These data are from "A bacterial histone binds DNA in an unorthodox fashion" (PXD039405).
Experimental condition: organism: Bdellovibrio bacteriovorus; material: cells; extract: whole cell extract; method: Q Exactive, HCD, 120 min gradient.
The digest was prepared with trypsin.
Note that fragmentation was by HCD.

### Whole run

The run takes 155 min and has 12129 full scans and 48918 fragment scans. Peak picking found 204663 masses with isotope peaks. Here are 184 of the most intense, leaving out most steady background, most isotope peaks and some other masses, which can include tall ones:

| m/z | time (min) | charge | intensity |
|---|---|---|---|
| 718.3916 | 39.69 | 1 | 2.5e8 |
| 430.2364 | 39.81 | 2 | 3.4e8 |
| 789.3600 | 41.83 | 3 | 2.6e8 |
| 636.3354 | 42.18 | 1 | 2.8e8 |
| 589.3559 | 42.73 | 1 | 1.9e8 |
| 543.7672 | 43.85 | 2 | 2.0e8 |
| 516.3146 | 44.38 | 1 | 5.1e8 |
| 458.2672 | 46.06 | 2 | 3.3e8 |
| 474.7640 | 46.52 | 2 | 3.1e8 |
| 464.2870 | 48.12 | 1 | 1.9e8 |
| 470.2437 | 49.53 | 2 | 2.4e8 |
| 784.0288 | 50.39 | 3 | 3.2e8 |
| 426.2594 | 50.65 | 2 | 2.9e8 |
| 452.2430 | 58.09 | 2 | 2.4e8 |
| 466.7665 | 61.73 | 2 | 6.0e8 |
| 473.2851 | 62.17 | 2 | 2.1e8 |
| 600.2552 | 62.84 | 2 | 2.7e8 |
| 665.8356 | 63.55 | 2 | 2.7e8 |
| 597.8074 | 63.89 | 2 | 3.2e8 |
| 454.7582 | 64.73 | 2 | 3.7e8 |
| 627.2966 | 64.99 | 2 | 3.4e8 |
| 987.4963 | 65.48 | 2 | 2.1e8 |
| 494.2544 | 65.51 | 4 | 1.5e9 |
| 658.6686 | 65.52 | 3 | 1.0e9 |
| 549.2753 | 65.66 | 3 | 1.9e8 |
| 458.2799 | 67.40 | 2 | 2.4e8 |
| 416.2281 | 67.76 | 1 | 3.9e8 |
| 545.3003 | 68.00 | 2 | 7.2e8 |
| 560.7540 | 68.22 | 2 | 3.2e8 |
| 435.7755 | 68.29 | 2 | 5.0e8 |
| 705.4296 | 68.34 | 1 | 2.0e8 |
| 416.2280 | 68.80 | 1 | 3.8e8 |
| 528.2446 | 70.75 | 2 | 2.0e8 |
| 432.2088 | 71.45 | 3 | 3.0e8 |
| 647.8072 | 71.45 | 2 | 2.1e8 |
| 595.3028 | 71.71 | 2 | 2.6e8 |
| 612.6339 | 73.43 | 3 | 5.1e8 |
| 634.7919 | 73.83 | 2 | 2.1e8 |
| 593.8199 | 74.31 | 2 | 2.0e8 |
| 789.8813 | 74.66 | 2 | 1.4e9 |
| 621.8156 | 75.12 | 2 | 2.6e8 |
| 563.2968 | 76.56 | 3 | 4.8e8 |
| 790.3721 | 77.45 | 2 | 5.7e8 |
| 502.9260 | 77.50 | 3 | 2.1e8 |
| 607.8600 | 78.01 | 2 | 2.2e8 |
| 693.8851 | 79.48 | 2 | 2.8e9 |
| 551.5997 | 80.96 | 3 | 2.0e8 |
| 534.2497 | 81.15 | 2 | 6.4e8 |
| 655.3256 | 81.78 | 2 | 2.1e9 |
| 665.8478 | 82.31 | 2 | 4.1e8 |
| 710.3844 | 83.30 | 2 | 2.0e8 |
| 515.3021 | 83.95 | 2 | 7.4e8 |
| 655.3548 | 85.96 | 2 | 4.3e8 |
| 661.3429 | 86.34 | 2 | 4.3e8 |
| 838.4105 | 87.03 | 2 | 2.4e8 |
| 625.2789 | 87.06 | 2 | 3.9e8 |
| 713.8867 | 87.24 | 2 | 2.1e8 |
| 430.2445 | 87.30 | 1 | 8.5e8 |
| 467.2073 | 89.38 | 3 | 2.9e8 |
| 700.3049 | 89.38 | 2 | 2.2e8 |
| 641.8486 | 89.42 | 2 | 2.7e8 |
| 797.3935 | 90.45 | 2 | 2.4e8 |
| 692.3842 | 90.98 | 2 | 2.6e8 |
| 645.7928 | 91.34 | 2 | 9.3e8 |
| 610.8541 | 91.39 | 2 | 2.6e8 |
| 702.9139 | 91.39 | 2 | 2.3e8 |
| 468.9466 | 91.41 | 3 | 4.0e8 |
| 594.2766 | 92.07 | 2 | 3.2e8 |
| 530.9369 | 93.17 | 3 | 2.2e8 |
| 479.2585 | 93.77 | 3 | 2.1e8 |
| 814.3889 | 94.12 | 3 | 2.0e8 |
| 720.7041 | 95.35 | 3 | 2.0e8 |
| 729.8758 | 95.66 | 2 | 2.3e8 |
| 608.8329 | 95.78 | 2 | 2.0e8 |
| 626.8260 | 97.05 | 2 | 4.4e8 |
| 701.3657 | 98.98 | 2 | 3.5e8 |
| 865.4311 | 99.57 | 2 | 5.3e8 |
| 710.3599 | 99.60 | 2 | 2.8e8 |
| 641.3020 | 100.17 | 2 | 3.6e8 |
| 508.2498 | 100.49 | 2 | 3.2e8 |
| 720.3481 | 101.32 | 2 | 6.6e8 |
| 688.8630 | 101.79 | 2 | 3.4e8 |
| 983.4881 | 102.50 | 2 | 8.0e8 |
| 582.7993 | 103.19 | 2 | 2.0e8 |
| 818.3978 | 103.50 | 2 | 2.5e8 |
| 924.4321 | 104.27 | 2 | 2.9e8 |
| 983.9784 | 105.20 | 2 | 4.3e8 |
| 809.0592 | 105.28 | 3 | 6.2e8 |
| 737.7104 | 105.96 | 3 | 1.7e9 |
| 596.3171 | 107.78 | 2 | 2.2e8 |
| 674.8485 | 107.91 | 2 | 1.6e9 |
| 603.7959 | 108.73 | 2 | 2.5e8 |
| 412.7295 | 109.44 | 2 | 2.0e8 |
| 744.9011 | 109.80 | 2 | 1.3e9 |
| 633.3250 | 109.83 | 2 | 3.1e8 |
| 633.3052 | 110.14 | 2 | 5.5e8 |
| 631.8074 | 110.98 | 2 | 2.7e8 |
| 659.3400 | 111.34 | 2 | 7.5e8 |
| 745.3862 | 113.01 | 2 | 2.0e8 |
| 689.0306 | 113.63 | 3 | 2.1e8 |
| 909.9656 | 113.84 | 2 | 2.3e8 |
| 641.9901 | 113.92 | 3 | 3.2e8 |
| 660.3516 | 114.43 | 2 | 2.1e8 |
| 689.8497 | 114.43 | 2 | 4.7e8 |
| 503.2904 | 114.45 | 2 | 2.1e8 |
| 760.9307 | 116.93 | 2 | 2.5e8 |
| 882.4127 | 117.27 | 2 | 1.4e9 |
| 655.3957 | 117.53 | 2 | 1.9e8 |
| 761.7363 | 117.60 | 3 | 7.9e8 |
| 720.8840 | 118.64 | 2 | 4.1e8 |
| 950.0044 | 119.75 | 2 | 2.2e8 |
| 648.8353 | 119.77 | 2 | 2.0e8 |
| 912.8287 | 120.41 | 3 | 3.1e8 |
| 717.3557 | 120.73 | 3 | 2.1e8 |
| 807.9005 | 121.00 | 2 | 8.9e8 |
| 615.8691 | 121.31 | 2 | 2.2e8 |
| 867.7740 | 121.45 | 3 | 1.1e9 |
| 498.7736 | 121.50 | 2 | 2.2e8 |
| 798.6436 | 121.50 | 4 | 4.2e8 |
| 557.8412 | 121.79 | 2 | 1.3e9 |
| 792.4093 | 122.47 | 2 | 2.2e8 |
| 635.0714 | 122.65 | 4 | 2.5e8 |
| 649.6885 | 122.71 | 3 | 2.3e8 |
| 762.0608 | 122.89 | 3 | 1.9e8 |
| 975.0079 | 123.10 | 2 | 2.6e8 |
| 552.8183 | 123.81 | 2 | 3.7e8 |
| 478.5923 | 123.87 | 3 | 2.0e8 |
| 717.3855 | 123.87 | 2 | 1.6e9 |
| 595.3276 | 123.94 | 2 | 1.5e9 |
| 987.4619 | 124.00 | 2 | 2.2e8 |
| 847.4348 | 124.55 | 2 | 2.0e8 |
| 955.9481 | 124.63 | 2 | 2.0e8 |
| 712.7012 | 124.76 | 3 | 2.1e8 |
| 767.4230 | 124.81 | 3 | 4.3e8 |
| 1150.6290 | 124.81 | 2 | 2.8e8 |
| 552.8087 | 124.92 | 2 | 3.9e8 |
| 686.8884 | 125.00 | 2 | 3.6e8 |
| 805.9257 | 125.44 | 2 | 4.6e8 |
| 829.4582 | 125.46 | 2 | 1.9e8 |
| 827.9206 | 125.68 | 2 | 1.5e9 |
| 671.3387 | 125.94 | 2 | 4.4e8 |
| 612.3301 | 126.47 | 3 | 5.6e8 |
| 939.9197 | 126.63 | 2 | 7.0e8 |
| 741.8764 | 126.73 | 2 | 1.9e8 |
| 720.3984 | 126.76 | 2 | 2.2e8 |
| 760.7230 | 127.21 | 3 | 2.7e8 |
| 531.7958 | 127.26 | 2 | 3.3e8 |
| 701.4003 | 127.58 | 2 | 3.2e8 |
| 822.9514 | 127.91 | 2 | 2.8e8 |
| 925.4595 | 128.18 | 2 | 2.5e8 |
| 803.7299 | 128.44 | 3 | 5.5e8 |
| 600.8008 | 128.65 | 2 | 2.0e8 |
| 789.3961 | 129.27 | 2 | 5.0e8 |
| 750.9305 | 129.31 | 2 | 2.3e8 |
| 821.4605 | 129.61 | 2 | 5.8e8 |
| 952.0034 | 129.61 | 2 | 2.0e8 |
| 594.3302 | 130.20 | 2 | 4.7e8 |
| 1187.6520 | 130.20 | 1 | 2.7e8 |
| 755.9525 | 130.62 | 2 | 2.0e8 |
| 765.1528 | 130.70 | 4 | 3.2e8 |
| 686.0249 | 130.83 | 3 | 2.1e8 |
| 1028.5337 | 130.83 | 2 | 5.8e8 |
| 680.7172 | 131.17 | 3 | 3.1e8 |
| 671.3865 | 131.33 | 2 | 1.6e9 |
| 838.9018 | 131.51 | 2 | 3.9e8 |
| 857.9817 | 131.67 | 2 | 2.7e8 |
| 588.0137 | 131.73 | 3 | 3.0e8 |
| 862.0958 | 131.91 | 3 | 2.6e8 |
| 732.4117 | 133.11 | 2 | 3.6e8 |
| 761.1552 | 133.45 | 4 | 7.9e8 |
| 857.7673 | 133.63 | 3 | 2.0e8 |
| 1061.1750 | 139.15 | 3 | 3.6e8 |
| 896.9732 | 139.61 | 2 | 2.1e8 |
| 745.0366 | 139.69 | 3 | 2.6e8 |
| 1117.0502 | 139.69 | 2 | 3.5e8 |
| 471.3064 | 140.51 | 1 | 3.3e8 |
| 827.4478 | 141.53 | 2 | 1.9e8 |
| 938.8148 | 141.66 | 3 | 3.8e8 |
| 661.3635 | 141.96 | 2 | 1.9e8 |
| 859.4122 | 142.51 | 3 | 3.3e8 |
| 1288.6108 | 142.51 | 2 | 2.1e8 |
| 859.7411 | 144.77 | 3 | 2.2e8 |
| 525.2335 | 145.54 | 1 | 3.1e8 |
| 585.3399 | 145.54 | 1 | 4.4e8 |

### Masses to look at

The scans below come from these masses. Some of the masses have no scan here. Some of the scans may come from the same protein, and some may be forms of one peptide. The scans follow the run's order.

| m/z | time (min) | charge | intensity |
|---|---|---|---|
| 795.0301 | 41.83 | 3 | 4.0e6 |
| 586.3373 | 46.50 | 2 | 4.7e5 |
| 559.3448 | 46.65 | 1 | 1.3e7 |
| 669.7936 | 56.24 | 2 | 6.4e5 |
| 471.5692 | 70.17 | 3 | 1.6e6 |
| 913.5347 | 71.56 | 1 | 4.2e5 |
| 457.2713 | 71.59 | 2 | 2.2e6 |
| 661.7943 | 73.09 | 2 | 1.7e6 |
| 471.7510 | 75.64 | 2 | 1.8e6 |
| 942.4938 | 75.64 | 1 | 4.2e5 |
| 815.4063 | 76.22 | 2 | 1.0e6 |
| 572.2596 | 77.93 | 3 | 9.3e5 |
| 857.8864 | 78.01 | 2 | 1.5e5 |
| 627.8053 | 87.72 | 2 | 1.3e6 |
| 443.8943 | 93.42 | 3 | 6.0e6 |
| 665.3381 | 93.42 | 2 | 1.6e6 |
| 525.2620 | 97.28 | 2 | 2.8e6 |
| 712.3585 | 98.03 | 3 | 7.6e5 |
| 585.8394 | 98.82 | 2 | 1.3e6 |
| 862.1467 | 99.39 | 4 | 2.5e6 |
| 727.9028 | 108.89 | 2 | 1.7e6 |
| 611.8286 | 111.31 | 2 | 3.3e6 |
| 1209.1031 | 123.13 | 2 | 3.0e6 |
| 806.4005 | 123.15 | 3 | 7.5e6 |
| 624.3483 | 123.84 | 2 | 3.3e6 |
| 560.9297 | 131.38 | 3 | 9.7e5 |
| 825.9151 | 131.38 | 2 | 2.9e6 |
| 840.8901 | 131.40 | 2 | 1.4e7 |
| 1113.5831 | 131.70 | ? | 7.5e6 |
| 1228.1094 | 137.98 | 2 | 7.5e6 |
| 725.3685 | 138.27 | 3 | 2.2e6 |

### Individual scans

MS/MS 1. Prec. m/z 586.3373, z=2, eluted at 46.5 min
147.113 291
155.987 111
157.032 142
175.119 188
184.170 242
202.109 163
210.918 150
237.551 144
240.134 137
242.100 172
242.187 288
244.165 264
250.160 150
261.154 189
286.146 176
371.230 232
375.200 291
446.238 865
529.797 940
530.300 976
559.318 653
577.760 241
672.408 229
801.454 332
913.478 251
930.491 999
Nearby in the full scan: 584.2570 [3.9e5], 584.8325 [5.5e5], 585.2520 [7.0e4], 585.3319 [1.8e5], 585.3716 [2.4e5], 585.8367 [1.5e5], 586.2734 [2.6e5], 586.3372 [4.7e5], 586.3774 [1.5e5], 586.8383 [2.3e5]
Putative peptide: IKEELIANNK
Probability: 99%
Marked peaks: y1 at 147.113; b2 at 242.187; y2 at 261.154; b3 at 371.230; y3 at 375.200; y4 at 446.238; y9++ at 529.797; y9++ isotope at 530.300; y5 at 559.318; y6 at 672.408; y7 at 801.454; y8-NH3 at 913.478; y8 at 930.491

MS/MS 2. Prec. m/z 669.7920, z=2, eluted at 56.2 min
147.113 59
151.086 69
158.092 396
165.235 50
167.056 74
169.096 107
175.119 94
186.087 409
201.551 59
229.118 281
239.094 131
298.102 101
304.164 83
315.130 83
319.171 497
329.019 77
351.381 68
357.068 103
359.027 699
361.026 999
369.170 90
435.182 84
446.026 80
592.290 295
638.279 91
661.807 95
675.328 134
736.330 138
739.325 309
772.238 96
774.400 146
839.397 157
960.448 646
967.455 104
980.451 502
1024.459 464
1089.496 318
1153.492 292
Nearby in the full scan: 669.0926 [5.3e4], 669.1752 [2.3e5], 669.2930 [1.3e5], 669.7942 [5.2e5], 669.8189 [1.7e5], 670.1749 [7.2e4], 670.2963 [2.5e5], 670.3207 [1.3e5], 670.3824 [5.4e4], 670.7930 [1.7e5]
Putative peptide: NAEGEVM(ox)C(cam)IGSR
Probability: 99%
Marked peaks: a2 at 158.092; y1 at 175.119; b2 at 186.087; b3-NH3 at 298.102; b3 at 315.130; y3 at 319.171; y5 at 592.290; y6-CH4SO at 675.328; y6 at 739.325; y9 at 1024.459; y10-CH4SO at 1089.496; y10 at 1153.492

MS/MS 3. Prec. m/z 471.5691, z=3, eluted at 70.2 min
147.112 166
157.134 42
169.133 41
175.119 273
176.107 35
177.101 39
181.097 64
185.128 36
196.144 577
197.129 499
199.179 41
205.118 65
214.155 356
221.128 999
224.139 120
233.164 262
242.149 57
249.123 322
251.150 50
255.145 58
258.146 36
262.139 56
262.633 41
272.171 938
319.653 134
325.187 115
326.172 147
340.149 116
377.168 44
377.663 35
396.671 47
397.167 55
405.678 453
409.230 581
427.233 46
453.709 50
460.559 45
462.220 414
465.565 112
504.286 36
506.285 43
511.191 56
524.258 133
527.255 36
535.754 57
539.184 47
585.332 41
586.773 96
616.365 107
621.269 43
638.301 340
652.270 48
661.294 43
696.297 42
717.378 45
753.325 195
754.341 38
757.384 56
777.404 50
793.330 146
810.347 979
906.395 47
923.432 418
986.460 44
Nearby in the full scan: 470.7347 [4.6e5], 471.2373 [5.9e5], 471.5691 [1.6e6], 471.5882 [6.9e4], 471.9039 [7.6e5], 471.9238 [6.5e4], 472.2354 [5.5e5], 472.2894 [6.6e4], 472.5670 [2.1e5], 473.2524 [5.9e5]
Putative peptide: QITFLGDNDHPR
Probability: 98%
Marked peaks: y1 at 175.119; y3++ at 205.118; a2 at 214.155; int TF-CO at 221.128; b2-H2O at 224.139; b2 at 242.149; int TF at 249.123; y2-NH3 at 255.145; y4++ at 262.633; y2 at 272.171; y5++ at 319.653; b3-H2O at 325.187; b3-NH3 at 326.172; y6++ at 377.168; y7-H2O++ at 396.671; y7-NH3++ at 397.167; y7++ at 405.678; y3 at 409.230; y8-NH3++ at 453.709; y8++ at 462.220; precursor-H2O+++ at 465.565; y4 at 524.258; y9++ at 535.754; y5-NH3 at 621.269; y5 at 638.301; y6 at 753.325; b7-H2O at 757.384; y7-NH3 at 793.330; y7 at 810.347; y8 at 923.432; b9-H2O at 986.460

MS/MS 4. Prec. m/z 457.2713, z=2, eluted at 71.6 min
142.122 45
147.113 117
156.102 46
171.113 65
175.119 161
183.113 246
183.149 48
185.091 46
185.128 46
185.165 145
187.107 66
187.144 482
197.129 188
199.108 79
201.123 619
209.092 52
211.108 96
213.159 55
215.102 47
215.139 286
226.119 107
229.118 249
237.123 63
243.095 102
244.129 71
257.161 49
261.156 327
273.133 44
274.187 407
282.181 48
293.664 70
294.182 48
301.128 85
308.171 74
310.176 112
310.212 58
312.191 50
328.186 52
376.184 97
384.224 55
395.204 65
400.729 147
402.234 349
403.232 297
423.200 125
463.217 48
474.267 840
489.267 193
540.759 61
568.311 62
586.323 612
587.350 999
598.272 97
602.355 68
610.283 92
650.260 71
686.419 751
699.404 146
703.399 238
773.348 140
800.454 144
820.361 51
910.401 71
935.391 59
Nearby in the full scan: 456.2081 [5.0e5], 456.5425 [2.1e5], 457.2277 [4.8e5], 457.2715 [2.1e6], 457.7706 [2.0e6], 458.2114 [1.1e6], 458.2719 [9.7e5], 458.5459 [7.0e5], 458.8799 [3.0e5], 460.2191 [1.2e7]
Putative peptide: ITIPSPTGK
Probability: 99%
Marked peaks: y1 at 147.113; y2-NH3 at 187.107; a2 at 187.144; b2-H2O at 197.129; b2 at 215.139; y6++ at 293.664; int TIP-H2O at 294.182; b3-H2O at 310.212; int TIP at 312.191; y4-H2O at 384.224; y8++ at 400.729; y4 at 402.234; y5 at 489.267; y6-H2O at 568.311; y6 at 586.323; y7 at 699.404; y8 at 800.454

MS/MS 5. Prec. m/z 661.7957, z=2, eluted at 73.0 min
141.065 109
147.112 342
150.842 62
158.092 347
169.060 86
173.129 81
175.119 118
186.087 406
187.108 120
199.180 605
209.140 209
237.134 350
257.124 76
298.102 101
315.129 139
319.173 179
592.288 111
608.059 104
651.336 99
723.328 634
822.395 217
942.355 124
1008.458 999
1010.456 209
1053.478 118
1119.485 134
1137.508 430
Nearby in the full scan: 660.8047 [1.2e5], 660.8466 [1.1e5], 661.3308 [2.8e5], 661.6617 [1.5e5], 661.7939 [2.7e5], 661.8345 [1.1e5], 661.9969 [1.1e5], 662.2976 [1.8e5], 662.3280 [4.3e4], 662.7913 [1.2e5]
Compared with scan 2, this peptide measures about 15.99 Da lighter. The peaks in common include that scan's b2, b3, y1, y3 and y5. Moved by the same mass: scan 2's y6 to 723.328, y9 to 1008.458, y10 to 1137.508.
Putative peptide: NAEGEVMC(cam)IGSR
Probability: 99%
Marked peaks: a2 at 158.092; b2-NH3 at 169.060; y1 at 175.119; b2 at 186.087; b3-NH3 at 298.102; b3 at 315.129; y3 at 319.173; y5 at 592.288; y6 at 723.328; y7 at 822.395; y9 at 1008.458; y10-H2O at 1119.485; y10 at 1137.508

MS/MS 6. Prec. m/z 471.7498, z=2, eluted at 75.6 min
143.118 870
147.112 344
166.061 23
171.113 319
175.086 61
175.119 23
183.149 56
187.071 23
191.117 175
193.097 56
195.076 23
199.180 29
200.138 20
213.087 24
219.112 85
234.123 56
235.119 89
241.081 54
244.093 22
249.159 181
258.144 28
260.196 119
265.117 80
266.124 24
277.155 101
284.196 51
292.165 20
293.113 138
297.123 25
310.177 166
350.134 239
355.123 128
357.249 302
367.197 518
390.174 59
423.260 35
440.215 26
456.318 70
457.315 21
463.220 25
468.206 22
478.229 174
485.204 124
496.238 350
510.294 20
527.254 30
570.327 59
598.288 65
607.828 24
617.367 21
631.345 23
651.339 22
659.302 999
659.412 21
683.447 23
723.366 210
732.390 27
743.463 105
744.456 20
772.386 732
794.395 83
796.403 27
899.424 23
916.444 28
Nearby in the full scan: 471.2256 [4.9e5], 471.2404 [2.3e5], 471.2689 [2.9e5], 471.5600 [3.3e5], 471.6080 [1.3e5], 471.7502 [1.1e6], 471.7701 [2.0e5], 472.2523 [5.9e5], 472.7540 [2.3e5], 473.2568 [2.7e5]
Putative peptide: GLIYEGYK
Probability: 99%
Marked peaks: a2 at 143.118; y1 at 147.112; b2 at 171.113; int EG at 187.071; int IY-CO at 249.159; int YE-CO at 265.117; int IY at 277.155; b3 at 284.196; y2-H2O at 292.165; int YE at 293.113; y2 at 310.177; int YEG at 350.134; y3 at 367.197; int IYEG at 463.220; y4-H2O at 478.229; y4 at 496.238; y5 at 659.302; y6 at 772.386

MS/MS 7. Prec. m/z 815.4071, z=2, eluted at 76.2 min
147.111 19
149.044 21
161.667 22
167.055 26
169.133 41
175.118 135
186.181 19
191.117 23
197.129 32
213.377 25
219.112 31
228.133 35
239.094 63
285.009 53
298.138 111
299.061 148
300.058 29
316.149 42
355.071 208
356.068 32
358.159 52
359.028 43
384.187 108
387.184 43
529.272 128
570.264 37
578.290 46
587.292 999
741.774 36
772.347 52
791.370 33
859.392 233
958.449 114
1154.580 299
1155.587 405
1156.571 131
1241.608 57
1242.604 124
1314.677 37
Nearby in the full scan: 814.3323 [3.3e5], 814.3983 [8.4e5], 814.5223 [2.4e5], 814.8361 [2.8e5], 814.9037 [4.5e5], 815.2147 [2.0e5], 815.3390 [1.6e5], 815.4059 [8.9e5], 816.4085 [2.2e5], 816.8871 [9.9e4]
Putative peptide: DSLASPVVSNEPQER with an M+2 precursor
Probability: 99%
Marked peaks: y1 at 175.118; b3-H2O at 298.138; b3 at 316.149; b4 at 387.184; y4 at 529.272; y6 at 772.347; y7 at 859.392; y8 at 958.449; y10 at 1154.580; y10 isotope at 1155.587; y11 at 1241.608; y11 isotope at 1242.604

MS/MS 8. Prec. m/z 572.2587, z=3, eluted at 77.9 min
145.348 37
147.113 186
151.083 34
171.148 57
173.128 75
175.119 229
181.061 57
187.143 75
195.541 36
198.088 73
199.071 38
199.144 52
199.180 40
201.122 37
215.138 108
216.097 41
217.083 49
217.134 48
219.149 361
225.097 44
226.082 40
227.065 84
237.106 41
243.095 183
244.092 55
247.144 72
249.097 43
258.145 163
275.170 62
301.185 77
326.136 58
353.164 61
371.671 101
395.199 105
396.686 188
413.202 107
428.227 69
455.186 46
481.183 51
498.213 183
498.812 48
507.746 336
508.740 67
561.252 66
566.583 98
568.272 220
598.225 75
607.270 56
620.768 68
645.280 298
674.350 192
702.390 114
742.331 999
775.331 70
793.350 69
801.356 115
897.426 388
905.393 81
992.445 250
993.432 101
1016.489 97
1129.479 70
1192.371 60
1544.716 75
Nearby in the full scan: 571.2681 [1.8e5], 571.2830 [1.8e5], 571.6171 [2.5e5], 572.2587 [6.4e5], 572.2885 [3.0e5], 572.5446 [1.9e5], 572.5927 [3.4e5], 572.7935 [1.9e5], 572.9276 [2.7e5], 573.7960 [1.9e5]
Putative peptide: QDTIQHSYPFC(cam)YR
Probability: 98%
Marked peaks: y1 at 175.119; int TI-CO at 187.143; int DT-H2O at 199.071; int TI at 215.138; a2 at 216.097; int DT at 217.083; int HS at 225.097; b2-H2O at 226.082; b2-NH3 at 227.065; b2 at 244.092; y5++ at 371.671; b7-H2O++ at 396.686; y3-NH3 at 481.183; y3 at 498.213; precursor-NH3+++ at 566.583; b5-H2O at 568.272; y9-NH3++ at 620.768; y4 at 645.280; y5 at 742.331; b7-NH3 at 793.350; y6 at 905.393; y8 at 1129.479

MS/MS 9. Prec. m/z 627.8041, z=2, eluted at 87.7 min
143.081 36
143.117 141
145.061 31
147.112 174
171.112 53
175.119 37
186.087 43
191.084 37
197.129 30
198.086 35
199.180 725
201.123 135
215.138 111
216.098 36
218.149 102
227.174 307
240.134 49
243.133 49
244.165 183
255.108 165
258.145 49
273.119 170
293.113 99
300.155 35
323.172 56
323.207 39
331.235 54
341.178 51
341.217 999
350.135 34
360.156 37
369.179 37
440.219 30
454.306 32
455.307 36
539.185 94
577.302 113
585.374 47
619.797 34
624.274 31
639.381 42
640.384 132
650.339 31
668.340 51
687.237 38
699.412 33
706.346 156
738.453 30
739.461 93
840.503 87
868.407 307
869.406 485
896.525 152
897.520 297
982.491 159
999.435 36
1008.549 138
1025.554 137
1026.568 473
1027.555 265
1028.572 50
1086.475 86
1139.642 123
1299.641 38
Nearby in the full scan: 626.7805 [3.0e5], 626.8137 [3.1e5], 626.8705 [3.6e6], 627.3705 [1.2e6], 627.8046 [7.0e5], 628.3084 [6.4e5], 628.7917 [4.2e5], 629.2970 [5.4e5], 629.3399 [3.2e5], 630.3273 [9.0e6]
Putative peptide: GSQIYEMDLAK
Probability: 99%
Marked peaks: b2 at 145.061; y1 at 147.112; y2-NH3 at 201.123; y2 at 218.149; b3-H2O at 255.108; b3 at 273.119; int DLA at 300.155; y3 at 331.235; b4-NH3 at 369.179; int YEMD at 539.185; y5 at 577.302; y6 at 706.346; y7 at 869.406; y8 at 982.491
Probable co-eluting peptide: ILEGTVANLPPK, charge 2, m/z 626.37; its peaks: b2 at 227.174; y2 at 244.165; y3 at 341.217; y6 at 639.381; y7 at 738.453; y9 at 896.525

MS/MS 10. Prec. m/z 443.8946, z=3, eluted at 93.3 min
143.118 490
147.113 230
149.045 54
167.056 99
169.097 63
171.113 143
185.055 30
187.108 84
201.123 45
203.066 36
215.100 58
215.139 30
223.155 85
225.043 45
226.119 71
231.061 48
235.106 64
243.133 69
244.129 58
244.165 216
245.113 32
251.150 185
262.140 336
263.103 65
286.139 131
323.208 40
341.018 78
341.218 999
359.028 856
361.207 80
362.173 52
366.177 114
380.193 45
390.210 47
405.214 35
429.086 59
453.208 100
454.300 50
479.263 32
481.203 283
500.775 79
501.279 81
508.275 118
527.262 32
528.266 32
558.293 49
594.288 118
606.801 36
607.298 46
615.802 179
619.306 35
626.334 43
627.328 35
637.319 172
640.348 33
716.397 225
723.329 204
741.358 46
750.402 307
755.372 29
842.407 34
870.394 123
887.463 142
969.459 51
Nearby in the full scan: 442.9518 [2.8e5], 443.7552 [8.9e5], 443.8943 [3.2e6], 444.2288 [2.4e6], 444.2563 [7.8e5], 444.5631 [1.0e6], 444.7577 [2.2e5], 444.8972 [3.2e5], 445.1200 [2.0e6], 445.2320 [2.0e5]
Putative peptide: VDDLHIEFVDK
Probability: 99%
Marked peaks: y1 at 147.113; a2 at 187.108; b2 at 215.100; y2-H2O at 244.129; y2-NH3 at 245.113; y2 at 262.140; y3 at 361.207; int FVD at 362.173; int DLH at 366.177; int HIE at 380.193; int DLHI at 479.263; int DDLH at 481.203; y8++ at 500.775; y8++ isotope at 501.279; y4 at 508.275; int HIEF at 527.262; y9++ at 558.293; y10-H2O++ at 606.801; y10-H2O++ isotope at 607.298; y10++ at 615.802; y5-H2O at 619.306; y5 at 637.319; y6 at 750.402; y7 at 887.463; b8 at 969.459

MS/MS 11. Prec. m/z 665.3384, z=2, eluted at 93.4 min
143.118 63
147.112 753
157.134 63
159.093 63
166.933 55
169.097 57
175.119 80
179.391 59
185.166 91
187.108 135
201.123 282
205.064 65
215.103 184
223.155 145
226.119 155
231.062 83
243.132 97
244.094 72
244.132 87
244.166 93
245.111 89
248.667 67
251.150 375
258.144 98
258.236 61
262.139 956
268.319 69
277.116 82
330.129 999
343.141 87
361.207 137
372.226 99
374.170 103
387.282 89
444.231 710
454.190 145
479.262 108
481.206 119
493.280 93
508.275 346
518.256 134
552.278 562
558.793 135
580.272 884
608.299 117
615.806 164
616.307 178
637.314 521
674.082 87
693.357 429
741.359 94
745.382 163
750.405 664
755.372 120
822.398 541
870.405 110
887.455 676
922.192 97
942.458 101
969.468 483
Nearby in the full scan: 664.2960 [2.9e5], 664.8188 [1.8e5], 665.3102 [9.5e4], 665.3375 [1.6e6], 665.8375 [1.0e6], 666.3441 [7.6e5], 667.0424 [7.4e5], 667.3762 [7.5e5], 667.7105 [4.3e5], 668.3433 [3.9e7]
Same neutral mass as scan 10, in a different charge state and at about the same time. Shared peaks include that scan's y1, y2, y3, y4, y5, y6, y7 and y10++.
Putative peptide: VDDLHIEFVDK
Probability: 99%
Marked peaks: y1 at 147.112; a2 at 187.108; b2 at 215.103; int LH-CO at 223.155; int DD at 231.062; int IE at 243.132; y2-H2O at 244.132; y2-NH3 at 245.111; int LH at 251.150; y2 at 262.139; int EF at 277.116; b3 at 330.129; y3 at 361.207; y7++ at 444.231; int DLHI at 479.262; int DDLH at 481.206; int LHIE at 493.280; y4 at 508.275; a5 at 552.278; b5 at 580.272; y10++ at 615.806; y10++ isotope at 616.307; y5 at 637.314; b6 at 693.357; y6 at 750.405; b7 at 822.398; y7 at 887.455; b8 at 969.468

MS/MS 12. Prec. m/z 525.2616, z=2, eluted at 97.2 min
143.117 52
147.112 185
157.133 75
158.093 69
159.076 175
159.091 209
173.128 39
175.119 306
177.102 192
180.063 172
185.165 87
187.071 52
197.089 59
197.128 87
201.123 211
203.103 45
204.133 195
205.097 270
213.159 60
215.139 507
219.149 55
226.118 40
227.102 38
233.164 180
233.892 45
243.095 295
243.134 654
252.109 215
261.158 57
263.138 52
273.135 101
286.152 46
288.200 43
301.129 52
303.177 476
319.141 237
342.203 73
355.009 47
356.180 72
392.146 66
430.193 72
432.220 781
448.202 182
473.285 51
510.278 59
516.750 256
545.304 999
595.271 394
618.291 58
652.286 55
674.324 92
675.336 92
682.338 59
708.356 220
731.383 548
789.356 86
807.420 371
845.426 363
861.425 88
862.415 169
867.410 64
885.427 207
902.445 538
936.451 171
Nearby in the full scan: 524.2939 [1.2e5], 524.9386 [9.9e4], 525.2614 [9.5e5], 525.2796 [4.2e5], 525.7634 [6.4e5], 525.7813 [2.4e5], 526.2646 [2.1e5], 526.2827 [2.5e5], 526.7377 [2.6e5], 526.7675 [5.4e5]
Putative peptide: FGNWLEGAR
Probability: 99%
Marked peaks: y1-NH3 at 158.093; int EG-CO at 159.076; immonium W at 159.091; y1 at 175.119; a2 at 177.102; int EG at 187.071; b2 at 205.097; int LE-CO at 215.139; int LE at 243.134; y3-NH3 at 286.152; b3-H2O at 301.129; y3 at 303.177; b3 at 319.141; y4 at 432.220; precursor-NH3++ at 516.750; y5 at 545.304; y6 at 731.383; y7 at 845.426; y8-NH3 at 885.427; y8 at 902.445

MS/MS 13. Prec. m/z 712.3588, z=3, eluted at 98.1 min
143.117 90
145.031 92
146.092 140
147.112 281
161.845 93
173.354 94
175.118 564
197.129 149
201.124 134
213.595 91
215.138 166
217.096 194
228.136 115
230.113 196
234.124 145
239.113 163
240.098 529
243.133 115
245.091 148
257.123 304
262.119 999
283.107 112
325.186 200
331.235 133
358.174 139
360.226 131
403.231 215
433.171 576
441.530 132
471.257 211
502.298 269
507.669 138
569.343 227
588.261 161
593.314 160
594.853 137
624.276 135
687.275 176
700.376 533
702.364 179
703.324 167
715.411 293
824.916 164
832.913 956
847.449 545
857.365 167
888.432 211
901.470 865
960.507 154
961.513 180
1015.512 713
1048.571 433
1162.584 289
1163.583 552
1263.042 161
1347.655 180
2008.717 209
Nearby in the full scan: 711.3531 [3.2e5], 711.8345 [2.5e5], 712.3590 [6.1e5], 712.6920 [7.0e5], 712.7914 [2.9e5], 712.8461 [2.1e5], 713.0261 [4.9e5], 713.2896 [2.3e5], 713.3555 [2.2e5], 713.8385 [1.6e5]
Putative peptide: LTQQPGYDGQSLFMTHALK
Probability: 90%
Marked peaks: y1 at 147.112; b2-H2O at 197.129; b2 at 215.138; b3-H2O at 325.186; y3 at 331.235; int TQQ at 358.174; int PGYD at 433.171; b4 at 471.257; y5 at 569.343; y6 at 700.376; y15++ at 832.913; y7 at 847.449; y16-NH3++ at 888.432; y12 at 1347.655

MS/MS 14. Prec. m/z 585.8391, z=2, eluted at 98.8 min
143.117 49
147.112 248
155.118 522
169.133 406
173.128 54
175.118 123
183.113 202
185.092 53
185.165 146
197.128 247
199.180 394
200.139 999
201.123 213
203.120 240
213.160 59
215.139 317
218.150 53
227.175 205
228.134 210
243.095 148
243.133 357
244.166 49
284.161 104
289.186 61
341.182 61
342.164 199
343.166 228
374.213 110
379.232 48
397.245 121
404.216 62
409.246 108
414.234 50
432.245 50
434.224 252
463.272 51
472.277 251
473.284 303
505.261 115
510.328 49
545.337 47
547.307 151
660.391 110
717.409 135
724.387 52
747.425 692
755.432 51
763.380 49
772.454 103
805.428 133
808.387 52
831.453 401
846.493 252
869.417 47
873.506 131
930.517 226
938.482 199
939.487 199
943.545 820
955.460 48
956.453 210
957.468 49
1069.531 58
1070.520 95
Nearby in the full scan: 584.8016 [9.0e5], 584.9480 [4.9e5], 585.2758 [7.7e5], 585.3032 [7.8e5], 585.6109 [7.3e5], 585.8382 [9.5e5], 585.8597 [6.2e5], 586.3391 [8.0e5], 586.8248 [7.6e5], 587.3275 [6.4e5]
Putative peptide: NLPVSLISAEK
Probability: 98%
Marked peaks: y1 at 147.112; a2 at 200.139; b2 at 228.134; int PVS at 284.161; y7++ at 374.213; int LPVS at 397.245; y4 at 434.224; y9-H2O++ at 463.272; y9++ at 472.277; int PVSLI at 510.328; y5 at 547.307; y6 at 660.391; y7 at 747.425; y8 at 846.493; y9 at 943.545

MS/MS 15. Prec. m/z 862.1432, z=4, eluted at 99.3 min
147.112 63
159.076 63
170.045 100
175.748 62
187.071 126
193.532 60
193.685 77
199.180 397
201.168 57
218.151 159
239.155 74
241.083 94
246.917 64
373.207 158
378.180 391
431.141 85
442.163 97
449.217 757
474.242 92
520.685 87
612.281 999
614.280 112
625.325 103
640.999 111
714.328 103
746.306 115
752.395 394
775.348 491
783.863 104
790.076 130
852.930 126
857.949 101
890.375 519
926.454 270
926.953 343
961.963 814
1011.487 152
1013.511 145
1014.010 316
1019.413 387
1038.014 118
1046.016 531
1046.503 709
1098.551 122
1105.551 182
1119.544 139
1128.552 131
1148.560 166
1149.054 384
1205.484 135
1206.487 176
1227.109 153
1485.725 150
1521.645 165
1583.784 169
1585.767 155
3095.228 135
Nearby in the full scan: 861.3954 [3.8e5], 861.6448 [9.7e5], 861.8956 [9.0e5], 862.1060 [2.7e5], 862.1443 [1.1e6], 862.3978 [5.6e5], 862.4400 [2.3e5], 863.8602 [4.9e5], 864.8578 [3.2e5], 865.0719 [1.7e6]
Putative peptide: IISSDHVTTESGTGVVHMAPAFGEEDYYAC(cam)AK with an M+3 precursor
Probability: 90%
Marked peaks: y1 at 147.112; int GT at 159.076; int GE at 187.071; a2 at 199.180; y2 at 218.151; y3 at 378.180; int GEED at 431.141; int DYY at 442.163; y4 at 449.217; y5 at 612.281; b7 at 752.395; y6 at 775.348; y7 at 890.375; b18++ at 926.454; b18++ isotope at 926.953; b19++ at 961.963; y8 at 1019.413; b21++ at 1046.016; b22++ at 1119.544; y10 at 1205.484; y10 isotope at 1206.487; y28++ at 1521.645; b16 at 1583.784

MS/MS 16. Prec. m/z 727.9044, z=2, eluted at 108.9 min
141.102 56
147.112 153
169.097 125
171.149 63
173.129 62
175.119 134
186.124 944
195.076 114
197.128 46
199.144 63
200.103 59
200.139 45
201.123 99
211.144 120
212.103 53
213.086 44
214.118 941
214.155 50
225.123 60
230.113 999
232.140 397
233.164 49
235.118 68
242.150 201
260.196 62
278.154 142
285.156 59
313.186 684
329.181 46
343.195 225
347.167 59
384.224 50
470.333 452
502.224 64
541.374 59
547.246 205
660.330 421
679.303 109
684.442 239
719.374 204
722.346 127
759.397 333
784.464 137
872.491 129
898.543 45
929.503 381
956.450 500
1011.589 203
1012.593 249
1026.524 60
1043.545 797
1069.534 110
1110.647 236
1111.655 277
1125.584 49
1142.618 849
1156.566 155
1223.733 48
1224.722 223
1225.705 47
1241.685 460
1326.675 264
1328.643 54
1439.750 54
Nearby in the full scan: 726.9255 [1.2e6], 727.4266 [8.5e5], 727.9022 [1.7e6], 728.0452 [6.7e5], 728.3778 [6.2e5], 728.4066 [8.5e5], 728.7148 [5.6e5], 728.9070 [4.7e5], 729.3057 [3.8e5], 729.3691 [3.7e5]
Putative peptide: NVVVNGLVLAEDGR
Probability: 99%
Marked peaks: int VV-CO at 171.149; y1 at 175.119; a2 at 186.124; int VV at 199.144; b2 at 214.118; y2 at 232.140; int NGL at 285.156; b3 at 313.186; y3 at 347.167; int VNGL at 384.224; y5 at 547.246; y6 at 660.330; y7 at 759.397; y9 at 929.503; y10-NH3 at 1026.524; y10 at 1043.545; y11-NH3 at 1125.584; y11 at 1142.618; y12 at 1241.685

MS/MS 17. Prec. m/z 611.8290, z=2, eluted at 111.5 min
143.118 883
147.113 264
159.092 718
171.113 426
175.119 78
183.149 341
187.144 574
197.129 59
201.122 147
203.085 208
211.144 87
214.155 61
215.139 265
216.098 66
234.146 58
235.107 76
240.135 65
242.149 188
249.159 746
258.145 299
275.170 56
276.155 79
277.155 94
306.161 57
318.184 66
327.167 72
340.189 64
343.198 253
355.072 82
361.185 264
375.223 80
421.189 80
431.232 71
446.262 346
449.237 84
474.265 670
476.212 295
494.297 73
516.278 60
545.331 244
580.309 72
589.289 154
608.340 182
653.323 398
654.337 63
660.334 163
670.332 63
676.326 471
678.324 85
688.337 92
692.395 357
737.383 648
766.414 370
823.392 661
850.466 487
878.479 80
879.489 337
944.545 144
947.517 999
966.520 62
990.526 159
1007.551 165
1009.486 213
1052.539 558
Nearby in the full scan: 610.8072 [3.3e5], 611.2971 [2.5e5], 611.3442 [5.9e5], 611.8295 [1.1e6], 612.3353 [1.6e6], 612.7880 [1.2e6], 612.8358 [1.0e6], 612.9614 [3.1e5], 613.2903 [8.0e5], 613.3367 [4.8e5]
Putative peptide: AVSSWFVAVEK
Probability: 99%
Marked peaks: a2 at 143.118; y1 at 147.113; immonium W at 159.092; b2 at 171.113; b3-H2O at 240.135; b3 at 258.145; y2 at 276.155; int FVA at 318.184; b4-H2O at 327.167; y3 at 375.223; int SWF at 421.189; y7-NH3++ at 431.232; y4 at 446.262; y5 at 545.331; b6 at 678.324; y6 at 692.395; y7 at 878.479; y9 at 1052.539
Probable co-eluting peptide: LYPLENSFIK, charge 2, m/z 612.34; its peaks: b2 at 277.155; y4 at 494.297; y5 at 608.340; y6 at 737.383; y7 at 850.466; y8 at 947.517

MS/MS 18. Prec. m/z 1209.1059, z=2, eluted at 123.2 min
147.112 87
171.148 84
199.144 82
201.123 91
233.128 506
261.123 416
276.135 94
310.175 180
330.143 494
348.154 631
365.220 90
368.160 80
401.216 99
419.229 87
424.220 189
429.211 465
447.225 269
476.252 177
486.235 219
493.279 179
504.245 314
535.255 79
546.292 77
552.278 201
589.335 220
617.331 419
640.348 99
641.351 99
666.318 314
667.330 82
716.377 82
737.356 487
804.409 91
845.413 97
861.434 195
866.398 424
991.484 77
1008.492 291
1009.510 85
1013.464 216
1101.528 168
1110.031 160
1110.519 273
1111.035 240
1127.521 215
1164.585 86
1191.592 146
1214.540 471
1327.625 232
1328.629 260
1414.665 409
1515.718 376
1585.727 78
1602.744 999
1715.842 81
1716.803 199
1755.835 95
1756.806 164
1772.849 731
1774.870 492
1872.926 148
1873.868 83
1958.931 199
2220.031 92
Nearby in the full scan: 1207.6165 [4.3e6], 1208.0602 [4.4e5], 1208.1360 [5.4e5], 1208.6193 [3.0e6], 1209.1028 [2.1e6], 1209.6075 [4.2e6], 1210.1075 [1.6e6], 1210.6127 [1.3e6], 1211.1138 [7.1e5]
Putative peptide: VVPYSVGISTSLSNFEANQNYK
Probability: 99%
Marked peaks: y1 at 147.112; a2 at 171.148; b2 at 199.144; int IS at 201.123; int PY-CO at 233.128; int PY at 261.123; y2 at 310.175; int PYS-H2O at 330.143; int PYS at 348.154; y3 at 424.220; int VPYS at 447.225; int PYSVG at 504.245; y4-NH3 at 535.255; b5 at 546.292; y4 at 552.278; int PYSVGI at 617.331; y5 at 666.318; y6 at 737.356; y7 at 866.398; y8 at 1013.464; y20-NH3++ at 1101.528; y20++ at 1110.031; y9 at 1127.521; y10 at 1214.540; y11 at 1327.625; y11 isotope at 1328.629; y12 at 1414.665; y13 at 1515.718; y14-NH3 at 1585.727; y14 at 1602.744; y15 at 1715.842; y16-NH3 at 1755.835; y16 at 1772.849; y18 at 1958.931

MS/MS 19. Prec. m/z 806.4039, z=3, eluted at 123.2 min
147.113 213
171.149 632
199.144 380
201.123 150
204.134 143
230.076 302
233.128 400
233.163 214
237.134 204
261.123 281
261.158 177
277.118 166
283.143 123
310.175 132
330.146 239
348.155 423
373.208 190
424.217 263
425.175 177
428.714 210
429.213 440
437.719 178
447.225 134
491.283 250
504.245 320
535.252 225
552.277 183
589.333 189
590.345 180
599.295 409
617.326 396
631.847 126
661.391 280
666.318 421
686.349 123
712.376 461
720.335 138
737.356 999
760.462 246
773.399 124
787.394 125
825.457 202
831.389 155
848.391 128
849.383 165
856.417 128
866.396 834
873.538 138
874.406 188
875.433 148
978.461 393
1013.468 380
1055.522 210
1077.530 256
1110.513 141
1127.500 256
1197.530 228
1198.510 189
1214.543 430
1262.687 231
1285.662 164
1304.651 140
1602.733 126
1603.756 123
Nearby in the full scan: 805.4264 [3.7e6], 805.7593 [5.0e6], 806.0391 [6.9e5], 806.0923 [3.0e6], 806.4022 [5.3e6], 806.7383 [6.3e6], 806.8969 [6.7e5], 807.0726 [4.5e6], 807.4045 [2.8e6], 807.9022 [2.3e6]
Same neutral mass as scan 18, at another charge and at about the same time. Recurring here: scan 18's y4, y5, y6, y7, y8, y9, y10 and y14.
Putative peptide: VVPYSVGISTSLSNFEANQNYK
Probability: 99%
Marked peaks: y1 at 147.113; a2 at 171.149; b2 at 199.144; y2 at 310.175; int PYS-H2O at 330.146; int PYS at 348.155; y3 at 424.217; int VPYS at 447.225; int PYSVG at 504.245; y4-NH3 at 535.252; y4 at 552.277; int PYSVGI at 617.326; y5 at 666.318; y6-NH3 at 720.335; y6 at 737.356; y7-H2O at 848.391; y7 at 866.396; y8 at 1013.468; y9 at 1127.500; y10 at 1214.543; y14 at 1602.733

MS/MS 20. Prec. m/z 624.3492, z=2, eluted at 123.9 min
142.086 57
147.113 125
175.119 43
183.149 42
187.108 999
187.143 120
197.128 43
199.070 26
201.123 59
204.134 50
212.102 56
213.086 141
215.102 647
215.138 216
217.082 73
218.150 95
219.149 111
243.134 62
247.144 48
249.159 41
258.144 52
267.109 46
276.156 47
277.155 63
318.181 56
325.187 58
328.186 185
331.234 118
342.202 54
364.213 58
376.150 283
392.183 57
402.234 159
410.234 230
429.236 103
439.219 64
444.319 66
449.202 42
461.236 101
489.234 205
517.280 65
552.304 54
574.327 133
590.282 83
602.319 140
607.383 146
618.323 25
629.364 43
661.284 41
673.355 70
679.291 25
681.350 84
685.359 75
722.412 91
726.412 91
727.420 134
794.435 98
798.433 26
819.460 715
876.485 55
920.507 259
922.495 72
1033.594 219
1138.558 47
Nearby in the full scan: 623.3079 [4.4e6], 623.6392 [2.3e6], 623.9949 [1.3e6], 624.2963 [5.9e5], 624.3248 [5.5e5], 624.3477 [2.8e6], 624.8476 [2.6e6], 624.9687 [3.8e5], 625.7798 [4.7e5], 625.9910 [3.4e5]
Putative peptide: DVLTPDYLLAK
Probability: 99%
Marked peaks: y1 at 147.113; a2 at 187.108; int LT-CO at 187.143; int LT-H2O at 197.128; y2-NH3 at 201.123; int PD at 213.086; b2 at 215.102; int LT at 215.138; y2 at 218.150; int YL-CO at 249.159; int YL at 277.155; b3 at 328.186; y3 at 331.234; int PDY at 376.150; int DYL at 392.183; y7++ at 410.234; b4 at 429.236; y4 at 444.319; int PDYL at 489.234; int PDYLL at 602.319; y5 at 607.383; int PDYLLA at 673.355; y6 at 722.412; y7 at 819.460; y8 at 920.507; y9 at 1033.594

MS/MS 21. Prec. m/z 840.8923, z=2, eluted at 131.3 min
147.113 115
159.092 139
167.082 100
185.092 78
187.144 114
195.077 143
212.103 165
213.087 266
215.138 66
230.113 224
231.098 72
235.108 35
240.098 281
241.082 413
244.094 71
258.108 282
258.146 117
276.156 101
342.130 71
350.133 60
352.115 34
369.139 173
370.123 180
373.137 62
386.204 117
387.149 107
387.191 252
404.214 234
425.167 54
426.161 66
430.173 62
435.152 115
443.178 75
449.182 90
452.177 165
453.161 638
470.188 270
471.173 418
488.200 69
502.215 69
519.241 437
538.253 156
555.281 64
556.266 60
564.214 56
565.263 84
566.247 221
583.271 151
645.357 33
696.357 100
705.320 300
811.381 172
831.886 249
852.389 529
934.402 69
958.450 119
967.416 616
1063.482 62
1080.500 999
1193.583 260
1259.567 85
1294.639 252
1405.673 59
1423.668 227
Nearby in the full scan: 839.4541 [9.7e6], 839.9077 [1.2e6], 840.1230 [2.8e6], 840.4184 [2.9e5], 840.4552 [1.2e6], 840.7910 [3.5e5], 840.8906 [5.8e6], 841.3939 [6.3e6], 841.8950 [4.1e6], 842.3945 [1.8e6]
Putative peptide: QEETILDFWDQEK
Probability: 99%
Marked peaks: y1 at 147.113; immonium W at 159.092; int TI-CO at 187.144; int ET-H2O at 213.087; int TI at 215.138; a2 at 230.113; int ET at 231.098; b2-H2O at 240.098; b2-NH3 at 241.082; int DQ at 244.094; b2 at 258.108; y2-H2O at 258.146; y2 at 276.156; b3-H2O at 369.139; b3-NH3 at 370.123; int DQE at 373.137; y3-H2O at 386.204; b3 at 387.149; y3-NH3 at 387.191; y3 at 404.214; int WDQ at 430.173; int DFW at 449.182; b4-H2O at 470.188; b4-NH3 at 471.173; b4 at 488.200; y4-NH3 at 502.215; y4 at 519.241; b5-H2O at 583.271; b6-H2O at 696.357; y5 at 705.320; b7-H2O at 811.381; precursor-H2O++ at 831.886; y6 at 852.389; b8-H2O at 958.450; y7 at 967.416; y8-NH3 at 1063.482; y8 at 1080.500; y9 at 1193.583; b10-H2O at 1259.567; y10 at 1294.639; y11-H2O at 1405.673; y11 at 1423.668

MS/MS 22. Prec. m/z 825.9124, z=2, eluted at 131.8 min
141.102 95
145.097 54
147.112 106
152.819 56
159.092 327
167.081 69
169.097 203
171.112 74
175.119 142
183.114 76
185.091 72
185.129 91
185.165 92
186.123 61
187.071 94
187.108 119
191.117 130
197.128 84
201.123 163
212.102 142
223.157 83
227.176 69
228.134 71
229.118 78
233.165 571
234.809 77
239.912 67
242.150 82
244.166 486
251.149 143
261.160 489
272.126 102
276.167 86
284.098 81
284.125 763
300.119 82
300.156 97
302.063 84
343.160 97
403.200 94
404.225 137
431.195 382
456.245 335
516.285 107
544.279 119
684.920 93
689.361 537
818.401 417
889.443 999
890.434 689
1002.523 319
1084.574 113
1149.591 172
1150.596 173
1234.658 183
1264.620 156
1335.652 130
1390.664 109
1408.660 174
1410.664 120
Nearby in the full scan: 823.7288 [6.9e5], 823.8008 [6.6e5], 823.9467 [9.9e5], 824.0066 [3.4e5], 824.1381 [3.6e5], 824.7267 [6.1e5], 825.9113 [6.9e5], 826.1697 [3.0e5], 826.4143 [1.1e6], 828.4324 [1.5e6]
Putative peptide: AFPADFIAEGLDQTR
Probability: 99%
Marked peaks: y1 at 175.119; a2 at 191.117; y2 at 276.167; int PAD at 284.125; int EGL at 300.156; y3 at 404.225; int FPAD at 431.195; int PADFI at 544.279; y6 at 689.361; y7 at 818.401; y8 at 889.443; y9 at 1002.523; y10 at 1149.591; y10 isotope at 1150.596; y11 at 1264.620; y12 at 1335.652

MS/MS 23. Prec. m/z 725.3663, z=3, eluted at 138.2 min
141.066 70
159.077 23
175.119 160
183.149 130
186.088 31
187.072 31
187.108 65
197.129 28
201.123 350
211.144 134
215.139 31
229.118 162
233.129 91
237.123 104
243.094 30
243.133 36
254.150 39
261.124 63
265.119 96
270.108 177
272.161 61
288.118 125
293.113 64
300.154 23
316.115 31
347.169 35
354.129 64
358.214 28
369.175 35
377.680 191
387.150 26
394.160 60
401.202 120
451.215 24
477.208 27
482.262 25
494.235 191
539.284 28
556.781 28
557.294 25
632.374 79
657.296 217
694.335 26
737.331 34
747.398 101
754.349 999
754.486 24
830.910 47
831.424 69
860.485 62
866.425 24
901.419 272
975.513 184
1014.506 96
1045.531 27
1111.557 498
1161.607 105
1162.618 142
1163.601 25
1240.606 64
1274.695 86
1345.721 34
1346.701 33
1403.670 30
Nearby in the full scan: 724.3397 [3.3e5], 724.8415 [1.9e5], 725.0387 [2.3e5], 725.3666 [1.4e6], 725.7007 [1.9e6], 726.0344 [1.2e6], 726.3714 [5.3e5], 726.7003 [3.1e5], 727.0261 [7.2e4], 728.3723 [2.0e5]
Putative peptide: GTELVGLTYEPLFPYFGDR
Probability: 99%
Marked peaks: b2-H2O at 141.066; b2 at 159.077; y1 at 175.119; int PL-CO at 183.149; int LT-H2O at 197.129; int PL at 211.144; int LT at 215.139; int PY-CO at 233.129; int TY-CO at 237.123; int EL at 243.133; int GLT-H2O at 254.150; int PY at 261.124; int TY at 265.119; b3-H2O at 270.108; int GLT at 272.161; b3 at 288.118; int YE at 293.113; y3 at 347.169; int PLF at 358.214; y6++ at 377.680; int TYE at 394.160; b4 at 401.202; y7++ at 451.215; y4-NH3 at 477.208; b5-H2O at 482.262; y4 at 494.235; b6-H2O at 539.284; b6 at 557.294; y5 at 657.296; y6-NH3 at 737.331; y6 at 754.349; y7 at 901.419; y8 at 1014.506; b10-H2O at 1045.531; y9 at 1111.557; y10 at 1240.606; y11 at 1403.670

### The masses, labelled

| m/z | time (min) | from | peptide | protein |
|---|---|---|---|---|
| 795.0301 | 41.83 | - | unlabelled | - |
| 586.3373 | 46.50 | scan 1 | IKEELIANNK | ileS |
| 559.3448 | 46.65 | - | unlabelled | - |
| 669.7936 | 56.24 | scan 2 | NAEGEVM(ox)C(cam)IGSR | ileS |
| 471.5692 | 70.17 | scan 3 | QITFLGDNDHPR | Uncharacterized protein (Q6MHU8) |
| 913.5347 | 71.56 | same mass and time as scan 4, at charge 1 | ITIPSPTGK | ileS |
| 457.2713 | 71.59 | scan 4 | ITIPSPTGK | ileS |
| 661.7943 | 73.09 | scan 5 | NAEGEVMC(cam)IGSR | ileS |
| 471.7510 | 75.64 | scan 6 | GLIYEGYK | ileS |
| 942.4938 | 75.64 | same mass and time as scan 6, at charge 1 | GLIYEGYK | ileS |
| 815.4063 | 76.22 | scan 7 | DSLASPVVSNEPQER with an M+2 precursor | Uncharacterized protein (Q6MHU8) |
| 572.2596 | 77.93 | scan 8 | QDTIQHSYPFC(cam)YR | ileS |
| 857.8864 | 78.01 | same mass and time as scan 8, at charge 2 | QDTIQHSYPFC(cam)YR | ileS |
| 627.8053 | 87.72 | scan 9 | GSQIYEMDLAK | Uncharacterized protein (Q6MHU8) |
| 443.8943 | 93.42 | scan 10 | VDDLHIEFVDK | ileS |
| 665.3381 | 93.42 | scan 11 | VDDLHIEFVDK | ileS |
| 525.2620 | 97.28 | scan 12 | FGNWLEGAR | ileS |
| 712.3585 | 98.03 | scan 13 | LTQQPGYDGQSLFMTHALK | Uncharacterized protein (Q6MHU8) |
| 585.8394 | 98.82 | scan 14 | NLPVSLISAEK | Uncharacterized protein (Q6MHU8) |
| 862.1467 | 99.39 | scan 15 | IISSDHVTTESGTGVVHMAPAFGEEDYYAC(cam)AK with an M+3 precursor | ileS |
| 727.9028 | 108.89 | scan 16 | NVVVNGLVLAEDGR | ileS |
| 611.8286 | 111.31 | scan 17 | AVSSWFVAVEK | ileS |
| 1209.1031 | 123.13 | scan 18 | VVPYSVGISTSLSNFEANQNYK | ileS |
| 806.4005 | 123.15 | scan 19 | VVPYSVGISTSLSNFEANQNYK | ileS |
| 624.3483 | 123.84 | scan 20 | DVLTPDYLLAK | Uncharacterized protein (Q6MHU8) |
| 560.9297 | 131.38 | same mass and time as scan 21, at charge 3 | QEETILDFWDQEK | ileS |
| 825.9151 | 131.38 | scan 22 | AFPADFIAEGLDQTR | ileS |
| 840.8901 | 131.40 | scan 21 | QEETILDFWDQEK | ileS |
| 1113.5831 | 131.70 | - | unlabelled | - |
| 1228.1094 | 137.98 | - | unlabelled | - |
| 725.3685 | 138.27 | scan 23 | GTELVGLTYEPLFPYFGDR | ileS |

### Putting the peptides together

- Scans 1, 2, 4, 5, 6, 8, 10, 11, 12, 15, 16, 17, 18, 19, 21, 22 and 23: 14 peptides of Isoleucine--tRNA ligase (ileS, Q6MKX0). These scans cover residues 23-35, 178-207, 290-308, 316-347, 394-406, 415-435, 449-457, 476-487, 498-517, 554-568 and 589-602 of its 1056 residues.
- Scans 3, 7, 9, 13, 14 and 20: 6 peptides of Uncharacterized protein (Bd3438, Q6MHU8). These scans cover residues 26-36, 40-51, 71-81, 146-164, 186-196 and 291-305 of its 341 residues.